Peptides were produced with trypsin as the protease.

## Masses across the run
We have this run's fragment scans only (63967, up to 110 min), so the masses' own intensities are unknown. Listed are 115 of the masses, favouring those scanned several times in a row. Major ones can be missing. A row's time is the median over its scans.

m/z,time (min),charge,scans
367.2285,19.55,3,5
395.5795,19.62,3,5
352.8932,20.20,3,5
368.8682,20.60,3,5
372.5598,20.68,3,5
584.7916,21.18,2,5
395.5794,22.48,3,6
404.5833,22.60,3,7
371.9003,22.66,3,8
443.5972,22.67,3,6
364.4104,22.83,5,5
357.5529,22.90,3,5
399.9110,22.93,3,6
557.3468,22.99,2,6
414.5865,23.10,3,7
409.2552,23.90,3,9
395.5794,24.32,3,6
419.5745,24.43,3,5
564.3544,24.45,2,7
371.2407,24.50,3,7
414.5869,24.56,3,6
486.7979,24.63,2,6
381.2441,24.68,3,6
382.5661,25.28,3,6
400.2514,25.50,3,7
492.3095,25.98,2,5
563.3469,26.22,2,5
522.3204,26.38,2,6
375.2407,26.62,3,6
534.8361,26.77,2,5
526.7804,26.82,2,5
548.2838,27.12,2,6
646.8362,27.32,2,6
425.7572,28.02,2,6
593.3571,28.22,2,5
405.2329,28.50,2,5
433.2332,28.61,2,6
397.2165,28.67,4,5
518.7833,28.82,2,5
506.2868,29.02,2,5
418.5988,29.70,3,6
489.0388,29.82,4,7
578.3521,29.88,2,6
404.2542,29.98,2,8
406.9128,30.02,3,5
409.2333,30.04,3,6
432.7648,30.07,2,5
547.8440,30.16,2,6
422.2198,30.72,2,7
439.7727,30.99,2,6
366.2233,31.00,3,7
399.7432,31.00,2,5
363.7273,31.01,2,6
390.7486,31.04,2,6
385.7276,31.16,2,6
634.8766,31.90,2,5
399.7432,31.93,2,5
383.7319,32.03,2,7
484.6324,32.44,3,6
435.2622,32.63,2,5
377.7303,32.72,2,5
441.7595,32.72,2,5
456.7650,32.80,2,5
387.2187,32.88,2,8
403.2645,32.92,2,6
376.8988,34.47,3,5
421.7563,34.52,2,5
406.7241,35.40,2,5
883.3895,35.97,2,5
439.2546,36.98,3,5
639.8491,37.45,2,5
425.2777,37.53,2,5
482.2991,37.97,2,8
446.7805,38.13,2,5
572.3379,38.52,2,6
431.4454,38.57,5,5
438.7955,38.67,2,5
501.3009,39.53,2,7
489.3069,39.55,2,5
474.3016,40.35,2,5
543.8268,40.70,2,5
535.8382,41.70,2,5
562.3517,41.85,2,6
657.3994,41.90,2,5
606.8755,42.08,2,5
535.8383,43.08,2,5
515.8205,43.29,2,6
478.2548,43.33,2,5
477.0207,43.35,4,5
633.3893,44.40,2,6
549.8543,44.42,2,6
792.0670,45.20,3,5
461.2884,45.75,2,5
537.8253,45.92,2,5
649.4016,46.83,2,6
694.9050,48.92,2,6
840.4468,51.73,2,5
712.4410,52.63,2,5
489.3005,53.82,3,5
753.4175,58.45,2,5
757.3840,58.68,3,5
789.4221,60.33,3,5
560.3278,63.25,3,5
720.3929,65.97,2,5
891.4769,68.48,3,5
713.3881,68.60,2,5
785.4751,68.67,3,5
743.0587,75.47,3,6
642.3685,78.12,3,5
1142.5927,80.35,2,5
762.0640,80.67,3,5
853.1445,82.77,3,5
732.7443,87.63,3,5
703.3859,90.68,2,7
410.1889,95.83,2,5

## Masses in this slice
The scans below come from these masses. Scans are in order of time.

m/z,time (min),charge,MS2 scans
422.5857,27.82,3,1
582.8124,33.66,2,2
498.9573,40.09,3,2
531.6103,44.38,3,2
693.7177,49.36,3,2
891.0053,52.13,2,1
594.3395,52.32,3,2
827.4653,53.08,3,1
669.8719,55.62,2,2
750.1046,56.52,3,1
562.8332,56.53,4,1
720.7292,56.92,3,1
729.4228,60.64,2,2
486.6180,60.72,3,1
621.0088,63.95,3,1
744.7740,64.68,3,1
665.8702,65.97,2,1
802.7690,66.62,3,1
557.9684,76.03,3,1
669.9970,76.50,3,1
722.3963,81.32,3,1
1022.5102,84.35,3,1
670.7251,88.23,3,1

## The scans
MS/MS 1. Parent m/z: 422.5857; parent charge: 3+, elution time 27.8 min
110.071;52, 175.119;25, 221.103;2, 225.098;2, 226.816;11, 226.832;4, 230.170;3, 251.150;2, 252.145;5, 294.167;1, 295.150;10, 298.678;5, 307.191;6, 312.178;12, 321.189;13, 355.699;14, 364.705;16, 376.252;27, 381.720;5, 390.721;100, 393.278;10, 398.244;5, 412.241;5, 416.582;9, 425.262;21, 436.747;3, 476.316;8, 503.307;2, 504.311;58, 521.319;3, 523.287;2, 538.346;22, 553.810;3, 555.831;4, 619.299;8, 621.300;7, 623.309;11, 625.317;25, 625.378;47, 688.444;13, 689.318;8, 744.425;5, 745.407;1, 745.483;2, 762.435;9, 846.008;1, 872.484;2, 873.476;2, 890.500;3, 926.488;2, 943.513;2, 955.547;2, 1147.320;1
Putative peptide: (tmtpro)-AQHSLIHR
How sure: 0.99
Ions assigned:
| m/z | ion |
|---|---|
| 110.071 | imm(H) |
| 175.119 | y1 |
| 225.098 | internal HS |
| 251.150 | internal IH |
| 294.167 | y2-H2O |
| 295.150 | y2-NH3 |
| 312.178 | y2 |
| 321.189 | b3++ |
| 355.699 | b4-H2O++ |
| 364.705 | b4++ |
| 376.252 | b1 |
| 381.720 | y6++ |
| 412.241 | b5-H2O++ |
| 416.582 | precursor-H2O+++ |
| 425.262 | y3 |
| 436.747 | y7-H2O++ |
| 476.316 | a2 |
| 504.311 | b2 |
| 521.319 | y4-NH3 |
| 538.346 | y4 |
| 625.378 | y5 |
| 744.425 | y6-H2O |
| 745.407 | y6-NH3 |
| 762.435 | y6 |
| 872.484 | y7-H2O |
| 873.476 | y7-NH3 |
| 890.500 | y7 |

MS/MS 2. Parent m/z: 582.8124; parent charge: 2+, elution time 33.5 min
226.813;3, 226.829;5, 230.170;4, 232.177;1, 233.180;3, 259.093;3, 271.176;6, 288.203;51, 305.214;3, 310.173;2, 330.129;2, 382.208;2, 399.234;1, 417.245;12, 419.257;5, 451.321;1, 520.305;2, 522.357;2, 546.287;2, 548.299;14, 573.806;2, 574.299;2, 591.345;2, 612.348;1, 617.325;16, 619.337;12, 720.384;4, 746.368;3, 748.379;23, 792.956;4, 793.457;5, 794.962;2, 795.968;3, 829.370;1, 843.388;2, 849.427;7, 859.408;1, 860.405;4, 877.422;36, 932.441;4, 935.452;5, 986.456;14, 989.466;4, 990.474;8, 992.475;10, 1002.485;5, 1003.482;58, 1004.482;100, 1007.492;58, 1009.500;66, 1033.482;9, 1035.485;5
Putative peptide: (tmtpro)-NEAEEIR
How sure: 0.99
Ions assigned:
| m/z | ion |
|---|---|
| 271.176 | y2-NH3 |
| 288.203 | y2 |
| 305.214 | whole tag |
| 330.129 | internal EAE |
| 399.234 | y3-H2O |
| 417.245 | y3 |
| 419.257 | b1 |
| 520.305 | a2 |
| 546.287 | y4 |
| 548.299 | b2 |
| 573.806 | precursor-H2O++ |
| 574.299 | precursor-NH3++ |
| 591.345 | a3 |
| 617.325 | y5 |
| 619.337 | b3 |
| 720.384 | a4 |
| 746.368 | y6 |
| 748.379 | b4 |
| 849.427 | a5 |
| 859.408 | b5-H2O |
| 877.422 | b5 |

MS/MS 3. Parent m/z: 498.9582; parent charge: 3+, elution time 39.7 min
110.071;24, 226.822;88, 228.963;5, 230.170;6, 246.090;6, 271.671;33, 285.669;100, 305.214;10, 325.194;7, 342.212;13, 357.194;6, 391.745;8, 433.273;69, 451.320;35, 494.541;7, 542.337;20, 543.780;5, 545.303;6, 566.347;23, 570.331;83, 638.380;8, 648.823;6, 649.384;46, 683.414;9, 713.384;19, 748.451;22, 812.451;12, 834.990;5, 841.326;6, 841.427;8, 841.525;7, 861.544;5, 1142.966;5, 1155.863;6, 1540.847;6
Putative peptide: (tmtpro)-GAHIVM(ox)DK(tmtpro)
How sure: 0.99
Ions assigned:
| m/z | ion |
|---|---|
| 110.071 | imm(H) |
| 285.669 | b3++ |
| 305.214 | whole tag |
| 325.194 | y3-CH4SO++ |
| 342.212 | b4++ |
| 357.194 | y3++ |
| 391.745 | b5++ |
| 433.273 | b2 |
| 451.320 | y1 |
| 542.337 | a3 |
| 566.347 | y2 |
| 570.331 | b3 |
| 649.384 | y3-CH4SO |
| 683.414 | b4 |
| 713.384 | y3 |
| 748.451 | y4-CH4SO |
| 812.451 | y4 |

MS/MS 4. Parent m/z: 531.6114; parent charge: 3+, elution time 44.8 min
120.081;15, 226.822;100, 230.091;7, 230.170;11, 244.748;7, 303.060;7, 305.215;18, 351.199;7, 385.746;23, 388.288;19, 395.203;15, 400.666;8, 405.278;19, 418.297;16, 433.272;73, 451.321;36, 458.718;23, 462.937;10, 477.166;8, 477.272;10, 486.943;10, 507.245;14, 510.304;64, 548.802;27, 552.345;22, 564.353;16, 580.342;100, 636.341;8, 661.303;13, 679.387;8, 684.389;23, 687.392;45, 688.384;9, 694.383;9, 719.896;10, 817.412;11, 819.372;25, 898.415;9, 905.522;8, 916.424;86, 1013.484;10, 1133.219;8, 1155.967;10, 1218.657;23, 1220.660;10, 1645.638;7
Putative peptide: (tmtpro)-GAFPPGTEHYGR
How sure: 0.75
Close rivals: something else (prob. 0.25)
Ions assigned:
| m/z | ion |
|---|---|
| 120.081 | imm(F) |
| 305.215 | whole tag |
| 395.203 | y3 |
| 405.278 | a2 |
| 433.272 | b2 |
| 458.718 | y8++ |
| 507.245 | y9++ |
| 552.345 | a3 |
| 580.342 | b3 |
| 661.303 | y5 |
| 819.372 | y7 |
| 898.415 | y8-H2O |
| 916.424 | y8 |
| 1013.484 | y9 |

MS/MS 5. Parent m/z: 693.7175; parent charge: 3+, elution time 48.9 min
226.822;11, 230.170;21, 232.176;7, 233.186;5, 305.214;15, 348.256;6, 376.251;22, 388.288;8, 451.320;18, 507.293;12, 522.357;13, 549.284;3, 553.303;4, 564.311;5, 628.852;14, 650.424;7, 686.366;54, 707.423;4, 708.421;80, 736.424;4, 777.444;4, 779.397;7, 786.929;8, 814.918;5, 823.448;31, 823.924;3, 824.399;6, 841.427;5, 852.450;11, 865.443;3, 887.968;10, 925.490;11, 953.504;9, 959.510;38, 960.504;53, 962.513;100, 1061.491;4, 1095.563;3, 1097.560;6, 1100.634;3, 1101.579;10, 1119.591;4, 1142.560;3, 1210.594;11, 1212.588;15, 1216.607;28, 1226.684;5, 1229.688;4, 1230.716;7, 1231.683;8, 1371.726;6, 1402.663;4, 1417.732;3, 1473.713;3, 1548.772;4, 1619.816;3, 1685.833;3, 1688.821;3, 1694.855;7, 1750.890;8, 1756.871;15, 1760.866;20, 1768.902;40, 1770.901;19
Putative peptide: (tmtpro)-AMGEMK(tmtpro)N(deam)GEAK(tmtpro)
How sure: 0.99
Ions assigned:
| m/z | ion |
|---|---|
| 305.214 | whole tag |
| 348.256 | a1 |
| 376.251 | b1 |
| 451.320 | y1 |
| 507.293 | b2 |
| 522.357 | y2 |
| 564.311 | b3 |
| 628.852 | b6++ |
| 686.366 | b7++ |
| 708.421 | y4 |
| 779.397 | b9++ |
| 786.929 | y9++ |
| 814.918 | b10++ |
| 823.448 | y5 |
| 824.399 | b5 |
| 852.450 | y10++ |
| 1371.726 | b7 |

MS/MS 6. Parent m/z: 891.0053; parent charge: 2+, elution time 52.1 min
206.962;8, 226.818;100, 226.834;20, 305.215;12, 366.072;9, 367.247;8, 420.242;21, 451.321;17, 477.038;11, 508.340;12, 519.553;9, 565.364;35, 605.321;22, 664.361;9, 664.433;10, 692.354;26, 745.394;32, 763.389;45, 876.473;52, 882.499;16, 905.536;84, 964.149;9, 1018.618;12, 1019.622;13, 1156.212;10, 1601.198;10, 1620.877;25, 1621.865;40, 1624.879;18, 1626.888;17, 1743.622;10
Putative peptide: (tmtpro)-DNASALPGSVGGK(tmtpro)
How sure: 0.99
Ions assigned:
| m/z | ion |
|---|---|
| 305.215 | whole tag |
| 420.242 | b1 |
| 451.321 | y1 |
| 508.340 | y2 |
| 565.364 | y3 |
| 605.321 | b3 |
| 664.361 | a4 |
| 664.433 | y4 |
| 692.354 | b4 |
| 763.389 | b5 |
| 876.473 | b6 |
| 882.499 | precursor-NH3++ |
| 905.536 | y7 |
| 1018.618 | y8 |
| 1019.622 | y8 isotope |

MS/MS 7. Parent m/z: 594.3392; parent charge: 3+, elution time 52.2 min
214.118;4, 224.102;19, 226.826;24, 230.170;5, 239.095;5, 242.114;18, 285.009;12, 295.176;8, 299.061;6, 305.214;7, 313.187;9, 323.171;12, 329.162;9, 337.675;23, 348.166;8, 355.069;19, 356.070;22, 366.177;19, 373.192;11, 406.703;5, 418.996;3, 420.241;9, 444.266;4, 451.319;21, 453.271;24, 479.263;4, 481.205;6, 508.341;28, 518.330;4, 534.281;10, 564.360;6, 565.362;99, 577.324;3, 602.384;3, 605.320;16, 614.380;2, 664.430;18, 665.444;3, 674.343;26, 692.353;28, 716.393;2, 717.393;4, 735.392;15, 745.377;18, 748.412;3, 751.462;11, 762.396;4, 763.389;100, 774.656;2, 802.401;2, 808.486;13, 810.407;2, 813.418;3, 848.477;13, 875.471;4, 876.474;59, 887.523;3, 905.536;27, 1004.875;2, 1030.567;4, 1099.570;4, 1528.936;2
The same neutral mass as scan 6, in a different charge state and at about the same time. The peaks in common include scan 6's b4, b5, b6, y1, y2, y3, y4 and y7.
Putative peptide: (tmtpro)-DNASALPGSVGGK(tmtpro)
How sure: 0.99
Ions assigned:
| m/z | ion |
|---|---|
| 214.118 | internal VGG |
| 224.102 | internal PGS-H2O |
| 242.114 | internal PGS |
| 305.214 | whole tag |
| 420.241 | b1 |
| 444.266 | y7-H2O++ |
| 451.319 | y1 |
| 453.271 | y7++ |
| 508.341 | y2 |
| 534.281 | b2 |
| 565.362 | y3 |
| 577.324 | a3 |
| 605.320 | b3 |
| 664.430 | y4 |
| 674.343 | b4-H2O |
| 692.353 | b4 |
| 735.392 | a5 |
| 745.377 | b5-H2O |
| 751.462 | y5 |
| 763.389 | b5 |
| 808.486 | y6 |
| 848.477 | a6 |
| 876.474 | b6 |
| 887.523 | y7-H2O |
| 905.536 | y7 |
| 1099.570 | b9-H2O |

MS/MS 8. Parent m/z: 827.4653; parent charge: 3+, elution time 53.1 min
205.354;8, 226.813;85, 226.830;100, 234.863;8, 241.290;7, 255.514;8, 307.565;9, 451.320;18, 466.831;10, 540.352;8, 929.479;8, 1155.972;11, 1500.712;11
Putative peptide: no confident match

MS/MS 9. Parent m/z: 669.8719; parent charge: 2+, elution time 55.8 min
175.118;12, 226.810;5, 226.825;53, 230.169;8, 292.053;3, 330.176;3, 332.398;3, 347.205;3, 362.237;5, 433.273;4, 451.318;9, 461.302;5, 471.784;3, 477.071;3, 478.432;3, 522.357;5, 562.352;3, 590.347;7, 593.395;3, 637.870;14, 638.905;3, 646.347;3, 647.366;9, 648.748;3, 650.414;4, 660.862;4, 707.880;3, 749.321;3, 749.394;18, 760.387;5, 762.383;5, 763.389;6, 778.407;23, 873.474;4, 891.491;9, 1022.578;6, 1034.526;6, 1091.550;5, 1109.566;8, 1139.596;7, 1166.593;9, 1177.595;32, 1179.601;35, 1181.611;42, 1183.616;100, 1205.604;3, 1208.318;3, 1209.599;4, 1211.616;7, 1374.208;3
Putative peptide: (tmtpro)-GVEGMITTAR
How sure: 0.99
Ions assigned:
| m/z | ion |
|---|---|
| 175.118 | y1 |
| 330.176 | y3-NH3 |
| 347.205 | y3 |
| 362.237 | b1 |
| 461.302 | b2 |
| 562.352 | a3 |
| 590.347 | b3 |
| 647.366 | b4 |
| 660.862 | precursor-H2O++ |
| 749.394 | y7 |
| 760.387 | b5-H2O |
| 778.407 | b5 |
| 873.474 | b6-H2O |
| 891.491 | b6 |

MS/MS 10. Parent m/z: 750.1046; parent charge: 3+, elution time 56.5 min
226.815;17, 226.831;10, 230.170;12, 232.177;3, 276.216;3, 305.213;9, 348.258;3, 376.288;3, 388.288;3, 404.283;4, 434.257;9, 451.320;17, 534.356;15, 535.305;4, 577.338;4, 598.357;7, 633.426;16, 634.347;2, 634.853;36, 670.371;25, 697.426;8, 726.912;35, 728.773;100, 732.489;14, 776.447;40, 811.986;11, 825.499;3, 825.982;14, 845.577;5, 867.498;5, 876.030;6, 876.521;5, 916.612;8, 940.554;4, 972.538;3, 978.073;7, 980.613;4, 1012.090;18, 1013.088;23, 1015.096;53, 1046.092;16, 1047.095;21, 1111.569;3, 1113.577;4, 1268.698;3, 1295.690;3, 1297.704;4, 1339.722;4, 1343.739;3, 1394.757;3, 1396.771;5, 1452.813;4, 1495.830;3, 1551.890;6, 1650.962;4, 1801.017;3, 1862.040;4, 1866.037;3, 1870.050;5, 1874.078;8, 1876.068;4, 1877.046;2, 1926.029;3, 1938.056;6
Putative peptide: (tmtpro)-ETGEK(tmtpro)DALVVM(ox)K(tmtpro)
How sure: 0.99
Ions assigned:
| m/z | ion |
|---|---|
| 305.213 | whole tag |
| 434.257 | b1 |
| 451.320 | y1 |
| 534.356 | y2-CH4SO |
| 535.305 | b2 |
| 577.338 | b5++ |
| 598.357 | y2 |
| 633.426 | y3-CH4SO |
| 634.853 | b6++ |
| 670.371 | b7++ |
| 697.426 | y3 |
| 726.912 | b8++ |
| 728.773 | precursor-CH4SO+++ |
| 732.489 | y4-CH4SO |
| 776.447 | b9++ |
| 825.982 | b10++ |
| 845.577 | y5-CH4SO |
| 916.612 | y6-CH4SO |
| 980.613 | y6 |
| 1268.698 | b6 |
| 1452.813 | b8 |
| 1551.890 | b9 |
| 1650.962 | b10 |

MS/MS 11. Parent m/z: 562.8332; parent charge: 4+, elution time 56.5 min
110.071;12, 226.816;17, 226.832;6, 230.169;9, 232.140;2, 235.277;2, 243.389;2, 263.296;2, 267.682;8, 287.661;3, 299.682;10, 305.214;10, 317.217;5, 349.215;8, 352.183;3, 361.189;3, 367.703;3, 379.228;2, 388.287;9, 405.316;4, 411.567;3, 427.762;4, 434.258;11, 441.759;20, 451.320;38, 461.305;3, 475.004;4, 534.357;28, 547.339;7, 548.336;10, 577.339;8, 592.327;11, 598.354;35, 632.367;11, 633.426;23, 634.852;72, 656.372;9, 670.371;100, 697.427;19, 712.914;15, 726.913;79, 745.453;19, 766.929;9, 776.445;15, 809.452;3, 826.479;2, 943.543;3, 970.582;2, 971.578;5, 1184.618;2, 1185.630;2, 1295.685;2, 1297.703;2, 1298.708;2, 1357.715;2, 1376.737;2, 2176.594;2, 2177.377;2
The same neutral mass as scan 10, in a different charge state and at about the same time. Shared peaks include scan 10's b5++, b6++, b7++, b8++, b9++, y1, y2 and y3.
Putative peptide: (tmtpro)-ETGEK(tmtpro)DALVVM(ox)K(tmtpro)
How sure: 0.99
Ions assigned:
| m/z | ion |
|---|---|
| 267.682 | y2-CH4SO++ |
| 299.682 | y2++ |
| 305.214 | whole tag |
| 317.217 | y3-CH4SO++ |
| 349.215 | y3++ |
| 434.258 | b1 |
| 451.320 | y1 |
| 534.357 | y2-CH4SO |
| 548.336 | internal K(tmtpro)D |
| 577.339 | b5++ |
| 592.327 | b3 |
| 598.354 | y2 |
| 633.426 | y3-CH4SO |
| 634.852 | b6++ |
| 670.371 | b7++ |
| 697.427 | y3 |
| 726.913 | b8++ |
| 776.445 | b9++ |

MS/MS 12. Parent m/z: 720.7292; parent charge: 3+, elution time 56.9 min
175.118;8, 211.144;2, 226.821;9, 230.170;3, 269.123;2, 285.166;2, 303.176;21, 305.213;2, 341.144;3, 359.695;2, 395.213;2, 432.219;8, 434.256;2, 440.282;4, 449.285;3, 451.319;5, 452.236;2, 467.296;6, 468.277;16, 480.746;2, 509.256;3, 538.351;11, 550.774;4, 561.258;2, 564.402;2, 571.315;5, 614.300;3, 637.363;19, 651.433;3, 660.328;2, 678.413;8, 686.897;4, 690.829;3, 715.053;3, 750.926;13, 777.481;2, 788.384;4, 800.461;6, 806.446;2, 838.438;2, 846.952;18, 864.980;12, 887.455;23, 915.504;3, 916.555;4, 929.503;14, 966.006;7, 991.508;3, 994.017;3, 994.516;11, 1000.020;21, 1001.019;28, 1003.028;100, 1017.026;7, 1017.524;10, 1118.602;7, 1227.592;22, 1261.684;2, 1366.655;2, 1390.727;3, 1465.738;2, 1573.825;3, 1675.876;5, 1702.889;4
Putative peptide: (tmtpro)-YPIVRPQDVQVEEQR
How sure: 0.99
Ions assigned:
| m/z | ion |
|---|---|
| 175.118 | y1 |
| 211.144 | internal PI |
| 285.166 | y2-H2O |
| 303.176 | y2 |
| 305.213 | whole tag |
| 341.144 | internal PQD |
| 432.219 | y3 |
| 440.282 | a1 |
| 467.296 | b5++ |
| 468.277 | b1 |
| 561.258 | y4 |
| 614.300 | y10++ |
| 637.363 | b8++ |
| 660.328 | y5 |
| 678.413 | b3 |
| 686.897 | b9++ |
| 715.053 | precursor-NH3+++ |
| 750.926 | b10++ |
| 777.481 | b4 |
| 788.384 | y6 |
| 800.461 | b11++ |
| 838.438 | y14-NH3++ |
| 846.952 | y14++ |
| 864.980 | b12++ |
| 887.455 | y7 |
| 916.555 | b5-NH3 |
| 929.503 | b13++ |
| 1227.592 | y10 |
| 1366.655 | y11-NH3 |
| 1465.738 | y12-NH3 |
| 1675.876 | y14-NH3 |

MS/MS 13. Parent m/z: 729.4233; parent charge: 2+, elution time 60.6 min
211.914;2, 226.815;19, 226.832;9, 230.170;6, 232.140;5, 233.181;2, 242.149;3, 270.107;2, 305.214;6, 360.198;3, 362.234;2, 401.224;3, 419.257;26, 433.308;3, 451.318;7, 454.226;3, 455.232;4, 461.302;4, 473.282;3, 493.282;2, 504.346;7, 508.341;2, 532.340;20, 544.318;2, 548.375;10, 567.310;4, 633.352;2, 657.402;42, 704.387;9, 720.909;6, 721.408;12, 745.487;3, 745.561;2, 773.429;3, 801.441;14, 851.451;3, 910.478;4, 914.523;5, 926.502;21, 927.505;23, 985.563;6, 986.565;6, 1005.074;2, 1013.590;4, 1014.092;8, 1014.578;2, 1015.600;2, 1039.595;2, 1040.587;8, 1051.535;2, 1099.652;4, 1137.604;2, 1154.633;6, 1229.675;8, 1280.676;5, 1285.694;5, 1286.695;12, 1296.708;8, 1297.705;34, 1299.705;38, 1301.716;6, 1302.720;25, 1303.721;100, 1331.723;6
Putative peptide: (tmtpro)-NLPGDLAIQGR
How sure: 0.99
Ions assigned:
| m/z | ion |
|---|---|
| 232.140 | y2 |
| 270.107 | internal PGD |
| 305.214 | whole tag |
| 360.198 | y3 |
| 419.257 | b1 |
| 454.226 | internal PGDLA |
| 473.282 | y4 |
| 504.346 | a2 |
| 532.340 | b2 |
| 544.318 | y5 |
| 567.310 | internal PGDLAI |
| 657.402 | y6 |
| 720.909 | precursor-NH3++ |
| 801.441 | b5 |
| 914.523 | b6 |
| 926.502 | y9 |
| 927.505 | y9 isotope |
| 985.563 | b7 |
| 986.565 | b7 isotope |
| 1039.595 | y10 |

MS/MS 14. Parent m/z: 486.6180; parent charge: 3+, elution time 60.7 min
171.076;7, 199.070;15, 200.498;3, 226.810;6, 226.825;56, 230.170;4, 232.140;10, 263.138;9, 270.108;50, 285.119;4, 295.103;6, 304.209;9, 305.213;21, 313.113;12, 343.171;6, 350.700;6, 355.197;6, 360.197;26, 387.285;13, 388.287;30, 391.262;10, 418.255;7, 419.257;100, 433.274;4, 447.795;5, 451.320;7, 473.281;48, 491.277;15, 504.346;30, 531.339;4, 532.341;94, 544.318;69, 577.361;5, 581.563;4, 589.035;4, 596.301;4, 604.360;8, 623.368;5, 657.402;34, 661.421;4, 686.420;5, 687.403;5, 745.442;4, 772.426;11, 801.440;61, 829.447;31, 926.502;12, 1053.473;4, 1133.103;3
The same neutral mass as scan 13, at another charge and at about the same time. The peaks in common include scan 13's b2, b5, y2, y3, y4, y5, y6 and y9.
Putative peptide: (tmtpro)-NLPGDLAIQGR
How sure: 0.99
Ions assigned:
| m/z | ion |
|---|---|
| 232.140 | y2 |
| 270.108 | internal PGD |
| 305.213 | whole tag |
| 343.171 | y3-NH3 |
| 360.197 | y3 |
| 391.262 | a1 |
| 419.257 | b1 |
| 473.281 | y4 |
| 504.346 | a2 |
| 532.341 | b2 |
| 544.318 | y5 |
| 657.402 | y6 |
| 686.420 | b4 |
| 772.426 | y7 |
| 801.440 | b5 |
| 829.447 | y8 |
| 926.502 | y9 |

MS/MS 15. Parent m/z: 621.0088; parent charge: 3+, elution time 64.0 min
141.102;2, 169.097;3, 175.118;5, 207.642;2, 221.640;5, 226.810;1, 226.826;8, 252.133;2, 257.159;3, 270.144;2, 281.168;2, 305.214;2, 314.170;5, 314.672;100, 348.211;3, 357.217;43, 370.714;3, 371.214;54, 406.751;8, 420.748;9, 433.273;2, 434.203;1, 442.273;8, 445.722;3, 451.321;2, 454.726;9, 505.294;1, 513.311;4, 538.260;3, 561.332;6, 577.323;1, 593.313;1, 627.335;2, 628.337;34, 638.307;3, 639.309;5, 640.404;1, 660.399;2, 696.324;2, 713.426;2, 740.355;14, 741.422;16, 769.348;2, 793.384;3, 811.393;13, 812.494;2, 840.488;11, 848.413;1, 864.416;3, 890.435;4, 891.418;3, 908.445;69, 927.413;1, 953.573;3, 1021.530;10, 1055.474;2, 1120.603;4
Putative peptide: (tmtpro)-HADIVLPATTSFER
How sure: 0.99
Ions assigned:
| m/z | ion |
|---|---|
| 141.102 | internal PA-CO |
| 169.097 | internal PA |
| 175.118 | y1 |
| 221.640 | b1++ |
| 252.133 | internal PAT-H2O |
| 257.159 | b2++ |
| 270.144 | internal PAT |
| 305.214 | whole tag |
| 314.672 | b3++ |
| 371.214 | b4++ |
| 420.748 | b5++ |
| 434.203 | y3-NH3 |
| 442.273 | b1 |
| 445.722 | y8-H2O++ |
| 454.726 | y8++ |
| 513.311 | b2 |
| 538.260 | y4 |
| 561.332 | b8++ |
| 628.337 | b3 |
| 639.309 | y5 |
| 713.426 | a4 |
| 740.355 | y6 |
| 741.422 | b4 |
| 793.384 | y7-H2O |
| 811.393 | y7 |
| 812.494 | a5 |
| 840.488 | b5 |
| 890.435 | y8-H2O |
| 891.418 | y8-NH3 |
| 908.445 | y8 |
| 953.573 | b6 |
| 1021.530 | y9 |
| 1120.603 | y10 |

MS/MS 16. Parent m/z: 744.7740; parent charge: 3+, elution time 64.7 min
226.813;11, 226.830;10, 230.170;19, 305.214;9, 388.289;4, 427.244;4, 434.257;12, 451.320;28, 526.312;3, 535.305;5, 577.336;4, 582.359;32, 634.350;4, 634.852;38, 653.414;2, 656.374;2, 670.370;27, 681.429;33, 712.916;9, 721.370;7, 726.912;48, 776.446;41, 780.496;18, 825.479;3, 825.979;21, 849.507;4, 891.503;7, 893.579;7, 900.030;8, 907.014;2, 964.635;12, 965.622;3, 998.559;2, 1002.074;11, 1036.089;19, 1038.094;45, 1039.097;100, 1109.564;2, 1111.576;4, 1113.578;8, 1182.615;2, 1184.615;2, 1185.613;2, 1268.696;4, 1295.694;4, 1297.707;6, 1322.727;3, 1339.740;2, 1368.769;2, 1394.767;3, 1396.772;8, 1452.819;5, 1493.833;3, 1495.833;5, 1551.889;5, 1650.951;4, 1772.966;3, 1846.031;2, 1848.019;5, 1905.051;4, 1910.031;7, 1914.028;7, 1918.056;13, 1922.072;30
Relative to scan 10, the neutral mass is about 15.99 Da lighter. Shared peaks include scan 10's b7++, b8, b8++, b9, b9++, b10, b10++ and y1. Moved by the same mass: scan 10's y2 to 582.359, y3 to 681.429.
Putative peptide: (tmtpro)-ETGEK(tmtpro)DALVVMK(tmtpro)
How sure: 0.99
Ions assigned:
| m/z | ion |
|---|---|
| 305.214 | whole tag |
| 434.257 | b1 |
| 451.320 | y1 |
| 535.305 | b2 |
| 577.336 | b5++ |
| 582.359 | y2 |
| 634.852 | b6++ |
| 670.370 | b7++ |
| 681.429 | y3 |
| 721.370 | b4 |
| 726.912 | b8++ |
| 776.446 | b9++ |
| 780.496 | y4 |
| 825.979 | b10++ |
| 849.507 | y10++ |
| 891.503 | b11++ |
| 893.579 | y5 |
| 900.030 | y11++ |
| 1268.696 | b6 |
| 1339.740 | b7 |
| 1452.819 | b8 |
| 1551.889 | b9 |
| 1650.951 | b10 |

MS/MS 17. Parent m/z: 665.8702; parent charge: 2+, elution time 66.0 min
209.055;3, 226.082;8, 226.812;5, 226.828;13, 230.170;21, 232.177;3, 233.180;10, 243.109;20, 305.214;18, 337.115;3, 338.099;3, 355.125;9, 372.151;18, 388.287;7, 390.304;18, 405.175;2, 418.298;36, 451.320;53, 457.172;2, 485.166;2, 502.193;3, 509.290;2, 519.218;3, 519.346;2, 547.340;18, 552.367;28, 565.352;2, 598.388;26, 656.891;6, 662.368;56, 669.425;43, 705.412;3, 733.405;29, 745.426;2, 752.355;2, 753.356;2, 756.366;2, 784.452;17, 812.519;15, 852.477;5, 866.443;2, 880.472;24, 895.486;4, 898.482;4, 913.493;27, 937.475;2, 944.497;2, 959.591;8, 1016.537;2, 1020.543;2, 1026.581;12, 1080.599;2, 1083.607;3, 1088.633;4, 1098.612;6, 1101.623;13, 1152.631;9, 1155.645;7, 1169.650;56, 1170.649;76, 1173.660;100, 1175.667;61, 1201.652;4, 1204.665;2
Putative peptide: NQEFFLTK(tmtpro)
How sure: 0.98
Ions assigned:
| m/z | ion |
|---|---|
| 226.082 | b2-NH3 |
| 243.109 | b2 |
| 305.214 | whole tag |
| 355.125 | b3-NH3 |
| 372.151 | b3 |
| 451.320 | y1 |
| 502.193 | b4-NH3 |
| 519.218 | b4 |
| 552.367 | y2 |
| 812.519 | y4 |
| 959.591 | y5 |
| 1088.633 | y6 |

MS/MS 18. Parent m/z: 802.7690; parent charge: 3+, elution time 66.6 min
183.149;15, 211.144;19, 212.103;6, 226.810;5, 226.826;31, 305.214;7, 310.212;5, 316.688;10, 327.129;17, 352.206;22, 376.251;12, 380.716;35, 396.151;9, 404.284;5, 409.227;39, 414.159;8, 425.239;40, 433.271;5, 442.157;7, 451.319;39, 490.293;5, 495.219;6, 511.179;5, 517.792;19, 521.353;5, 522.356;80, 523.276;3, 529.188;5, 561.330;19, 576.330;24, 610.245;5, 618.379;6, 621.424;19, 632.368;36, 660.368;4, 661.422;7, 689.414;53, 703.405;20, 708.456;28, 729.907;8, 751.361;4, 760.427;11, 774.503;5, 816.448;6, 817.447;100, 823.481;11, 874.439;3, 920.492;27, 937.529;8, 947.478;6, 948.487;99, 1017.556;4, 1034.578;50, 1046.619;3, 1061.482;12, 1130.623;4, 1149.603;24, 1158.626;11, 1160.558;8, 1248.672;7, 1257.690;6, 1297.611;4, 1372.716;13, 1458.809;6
Putative peptide: (tmtpro)-AGGAAAGGMPLVDPNDSVAK(tmtpro)
How sure: 0.99
Ions assigned:
| m/z | ion |
|---|---|
| 183.149 | internal PL-CO |
| 211.144 | internal PL |
| 212.103 | internal PN |
| 305.214 | whole tag |
| 310.212 | internal PLV |
| 327.129 | internal DPN |
| 376.251 | b1 |
| 414.159 | internal PNDS |
| 425.239 | internal PLVD |
| 433.271 | b2 |
| 442.157 | internal DPND |
| 451.319 | y1 |
| 490.293 | b3 |
| 517.792 | y7++ |
| 522.356 | y2 |
| 561.330 | b4 |
| 621.424 | y3 |
| 632.368 | b5 |
| 703.405 | b6 |
| 708.456 | y4 |
| 729.907 | y11++ |
| 760.427 | b7 |
| 817.447 | b8 |
| 823.481 | y5 |
| 920.492 | y6-NH3 |
| 937.529 | y6 |
| 948.487 | b9 |
| 1017.556 | y7-NH3 |
| 1034.578 | y7 |
| 1130.623 | a11 |
| 1149.603 | y8 |
| 1158.626 | b11 |
| 1248.672 | y9 |
| 1257.690 | b12 |
| 1372.716 | b13 |
| 1458.809 | y11 |

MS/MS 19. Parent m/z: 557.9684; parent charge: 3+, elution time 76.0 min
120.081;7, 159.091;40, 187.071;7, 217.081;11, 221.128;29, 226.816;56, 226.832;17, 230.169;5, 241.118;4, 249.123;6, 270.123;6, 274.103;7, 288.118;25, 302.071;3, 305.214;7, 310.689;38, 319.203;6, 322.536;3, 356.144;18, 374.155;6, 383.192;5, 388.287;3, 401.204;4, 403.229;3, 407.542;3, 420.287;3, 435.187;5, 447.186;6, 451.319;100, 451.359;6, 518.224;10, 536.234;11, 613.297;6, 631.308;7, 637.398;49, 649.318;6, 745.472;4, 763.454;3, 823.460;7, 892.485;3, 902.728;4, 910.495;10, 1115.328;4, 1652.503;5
Putative peptide: TFSEAIISGEWK(tmtpro)
How sure: 0.99
Ions assigned:
| m/z | ion |
|---|---|
| 120.081 | imm(F) |
| 159.091 | imm(W) |
| 187.071 | internal GE |
| 217.081 | internal SE |
| 221.128 | a2 |
| 249.123 | b2 |
| 274.103 | internal SGE |
| 288.118 | internal SEA |
| 305.214 | whole tag |
| 310.689 | y2-NH3++ |
| 319.203 | y2++ |
| 401.204 | internal SEAI |
| 403.229 | y4-H2O++ |
| 435.187 | internal FSEA |
| 447.186 | b4-H2O |
| 451.319 | y1 |
| 518.224 | b5-H2O |
| 536.234 | b5 |
| 631.308 | b6-H2O |
| 637.398 | y2 |
| 649.318 | b6 |
| 823.460 | y4 |
| 892.485 | y5-H2O |
| 910.495 | y5 |

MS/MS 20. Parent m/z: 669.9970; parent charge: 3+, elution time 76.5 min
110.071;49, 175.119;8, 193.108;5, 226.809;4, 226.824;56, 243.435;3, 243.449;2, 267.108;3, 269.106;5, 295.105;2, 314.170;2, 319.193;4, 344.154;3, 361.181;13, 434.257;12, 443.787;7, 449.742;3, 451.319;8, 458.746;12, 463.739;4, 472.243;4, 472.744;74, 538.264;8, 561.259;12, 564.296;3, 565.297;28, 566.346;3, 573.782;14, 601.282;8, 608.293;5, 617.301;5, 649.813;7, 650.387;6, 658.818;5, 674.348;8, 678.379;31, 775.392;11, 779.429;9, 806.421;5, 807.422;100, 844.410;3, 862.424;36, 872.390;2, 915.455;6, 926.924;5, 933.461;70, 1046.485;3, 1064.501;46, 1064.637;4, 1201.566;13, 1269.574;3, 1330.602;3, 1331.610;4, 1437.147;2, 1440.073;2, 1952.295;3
Putative peptide: (tmtpro)-EMLEHMASTLAQ(deam)GER
How sure: 0.98
Ions assigned:
| m/z | ion |
|---|---|
| 110.071 | imm(H) |
| 175.119 | y1 |
| 267.108 | internal EH |
| 269.106 | internal HM |
| 314.170 | internal LAQ(deam) |
| 344.154 | y3-NH3 |
| 361.181 | y3 |
| 434.257 | b1 |
| 463.739 | b5-H2O++ |
| 472.744 | b5++ |
| 538.264 | b6++ |
| 561.259 | y5 |
| 565.297 | b2 |
| 573.782 | b7++ |
| 601.282 | y11++ |
| 608.293 | b8-H2O++ |
| 617.301 | b8++ |
| 650.387 | a3 |
| 658.818 | b9-H2O++ |
| 674.348 | y6 |
| 678.379 | b3 |
| 775.392 | y7 |
| 779.429 | a4 |
| 807.422 | b4 |
| 844.410 | y8-H2O |
| 862.424 | y8 |
| 915.455 | y9-H2O |
| 933.461 | y9 |
| 1046.485 | y10-H2O |
| 1064.501 | y10 |
| 1201.566 | y11 |
| 1330.602 | y12 |
| 1331.610 | y12 isotope |

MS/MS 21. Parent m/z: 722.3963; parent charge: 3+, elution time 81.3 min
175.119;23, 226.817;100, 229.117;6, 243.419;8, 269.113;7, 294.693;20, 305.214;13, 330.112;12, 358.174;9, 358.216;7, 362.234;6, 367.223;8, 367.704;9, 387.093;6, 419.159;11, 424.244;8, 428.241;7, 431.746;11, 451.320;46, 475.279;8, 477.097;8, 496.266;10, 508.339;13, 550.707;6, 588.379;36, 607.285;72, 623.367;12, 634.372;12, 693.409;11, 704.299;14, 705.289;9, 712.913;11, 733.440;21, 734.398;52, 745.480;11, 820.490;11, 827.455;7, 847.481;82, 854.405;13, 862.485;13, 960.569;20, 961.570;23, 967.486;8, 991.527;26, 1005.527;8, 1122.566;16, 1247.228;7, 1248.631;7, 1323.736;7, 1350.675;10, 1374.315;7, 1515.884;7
Putative peptide: (tmtpro)-ELSVEEMLDQVHK(tmtpro)
How sure: 0.99
Ions assigned:
| m/z | ion |
|---|---|
| 294.693 | y2++ |
| 305.214 | whole tag |
| 451.320 | y1 |
| 588.379 | y2 |
| 634.372 | b3 |
| 733.440 | b4 |
| 862.485 | b5 |
| 991.527 | b6 |
| 1122.566 | b7 |
| 1350.675 | b9 |

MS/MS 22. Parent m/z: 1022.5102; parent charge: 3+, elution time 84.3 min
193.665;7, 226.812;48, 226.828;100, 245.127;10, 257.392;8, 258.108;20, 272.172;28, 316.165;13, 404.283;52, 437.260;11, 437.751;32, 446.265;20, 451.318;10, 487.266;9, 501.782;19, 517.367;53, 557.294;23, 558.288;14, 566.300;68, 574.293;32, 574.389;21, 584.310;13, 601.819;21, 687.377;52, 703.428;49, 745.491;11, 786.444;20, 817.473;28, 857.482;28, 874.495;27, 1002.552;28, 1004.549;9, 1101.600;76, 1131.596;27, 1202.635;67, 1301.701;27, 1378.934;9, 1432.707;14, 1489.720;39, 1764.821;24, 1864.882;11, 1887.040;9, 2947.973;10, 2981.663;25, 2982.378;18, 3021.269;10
Putative peptide: (tmtpro)-VLGENGQEAVGSMGDDTPFAVLSSQPR
How sure: 0.90
Close rivals: (tmtpro)-VLGENGQEAVGSMGDTDPFAVLSSQPR (prob. 0.05)
Ions assigned, assuming the first:
| m/z | ion |
|---|---|
| 245.127 | internal PF |
| 258.108 | internal QE |
| 272.172 | y2 |
| 316.165 | internal PFA |
| 404.283 | b1 |
| 487.266 | y4 |
| 517.367 | b2 |
| 574.293 | y5 |
| 574.389 | b3 |
| 687.377 | y6 |
| 703.428 | b4 |
| 786.444 | y7 |
| 817.473 | b5 |
| 857.482 | y8 |
| 874.495 | b6 |
| 1002.552 | b7 |
| 1004.549 | y9 |
| 1101.600 | y10 |
| 1131.596 | b8 |
| 1202.635 | b9 |
| 1301.701 | b10 |
| 1432.707 | y13 |
| 1489.720 | y14 |
| 1764.821 | y17 |

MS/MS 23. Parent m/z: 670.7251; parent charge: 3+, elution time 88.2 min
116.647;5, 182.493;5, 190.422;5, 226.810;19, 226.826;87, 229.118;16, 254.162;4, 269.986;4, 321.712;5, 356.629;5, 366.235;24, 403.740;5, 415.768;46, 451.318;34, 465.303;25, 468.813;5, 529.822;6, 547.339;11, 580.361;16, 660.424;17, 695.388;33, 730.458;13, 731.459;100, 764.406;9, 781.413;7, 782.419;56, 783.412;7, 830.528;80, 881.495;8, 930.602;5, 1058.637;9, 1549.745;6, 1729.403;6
Putative peptide: (tmtpro)-EILAVVEAVSN(deam)EK(tmtpro)
How sure: 0.99
Ions assigned:
| m/z | ion |
|---|---|
| 229.118 | internal VE |
| 451.318 | y1 |
| 547.339 | b2 |
| 580.361 | y2 |
| 660.424 | b3 |
| 695.388 | y3 |
| 731.459 | b4 |
| 764.406 | y4-H2O |
| 782.419 | y4 |
| 830.528 | b5 |
| 881.495 | y5 |
| 1058.637 | b7 |

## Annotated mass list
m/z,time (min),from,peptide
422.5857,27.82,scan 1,(tmtpro)-AQHSLIHR
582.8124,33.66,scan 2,(tmtpro)-NEAEEIR
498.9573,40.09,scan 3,(tmtpro)-GAHIVM(ox)DK(tmtpro)
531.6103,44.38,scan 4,(tmtpro)-GAFPPGTEHYGR (uncertain)
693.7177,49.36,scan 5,(tmtpro)-AMGEMK(tmtpro)N(deam)GEAK(tmtpro)
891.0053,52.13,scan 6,(tmtpro)-DNASALPGSVGGK(tmtpro)
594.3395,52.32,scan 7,(tmtpro)-DNASALPGSVGGK(tmtpro)
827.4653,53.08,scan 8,unknown
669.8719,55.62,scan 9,(tmtpro)-GVEGMITTAR
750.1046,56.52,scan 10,(tmtpro)-ETGEK(tmtpro)DALVVM(ox)K(tmtpro)
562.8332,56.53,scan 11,(tmtpro)-ETGEK(tmtpro)DALVVM(ox)K(tmtpro)
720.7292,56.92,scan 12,(tmtpro)-YPIVRPQDVQVEEQR
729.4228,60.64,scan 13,(tmtpro)-NLPGDLAIQGR
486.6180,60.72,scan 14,(tmtpro)-NLPGDLAIQGR
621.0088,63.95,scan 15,(tmtpro)-HADIVLPATTSFER
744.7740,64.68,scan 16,(tmtpro)-ETGEK(tmtpro)DALVVMK(tmtpro)
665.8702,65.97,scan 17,NQEFFLTK(tmtpro)
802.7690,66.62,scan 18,(tmtpro)-AGGAAAGGMPLVDPNDSVAK(tmtpro)
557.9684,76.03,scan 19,TFSEAIISGEWK(tmtpro)
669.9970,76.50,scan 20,(tmtpro)-EMLEHMASTLAQ(deam)GER
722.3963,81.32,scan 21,(tmtpro)-ELSVEEMLDQVHK(tmtpro)
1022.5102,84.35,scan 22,(tmtpro)-VLGENGQEAVGSMGDDTPFAVLSSQPR
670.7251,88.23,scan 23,(tmtpro)-EILAVVEAVSN(deam)EK(tmtpro)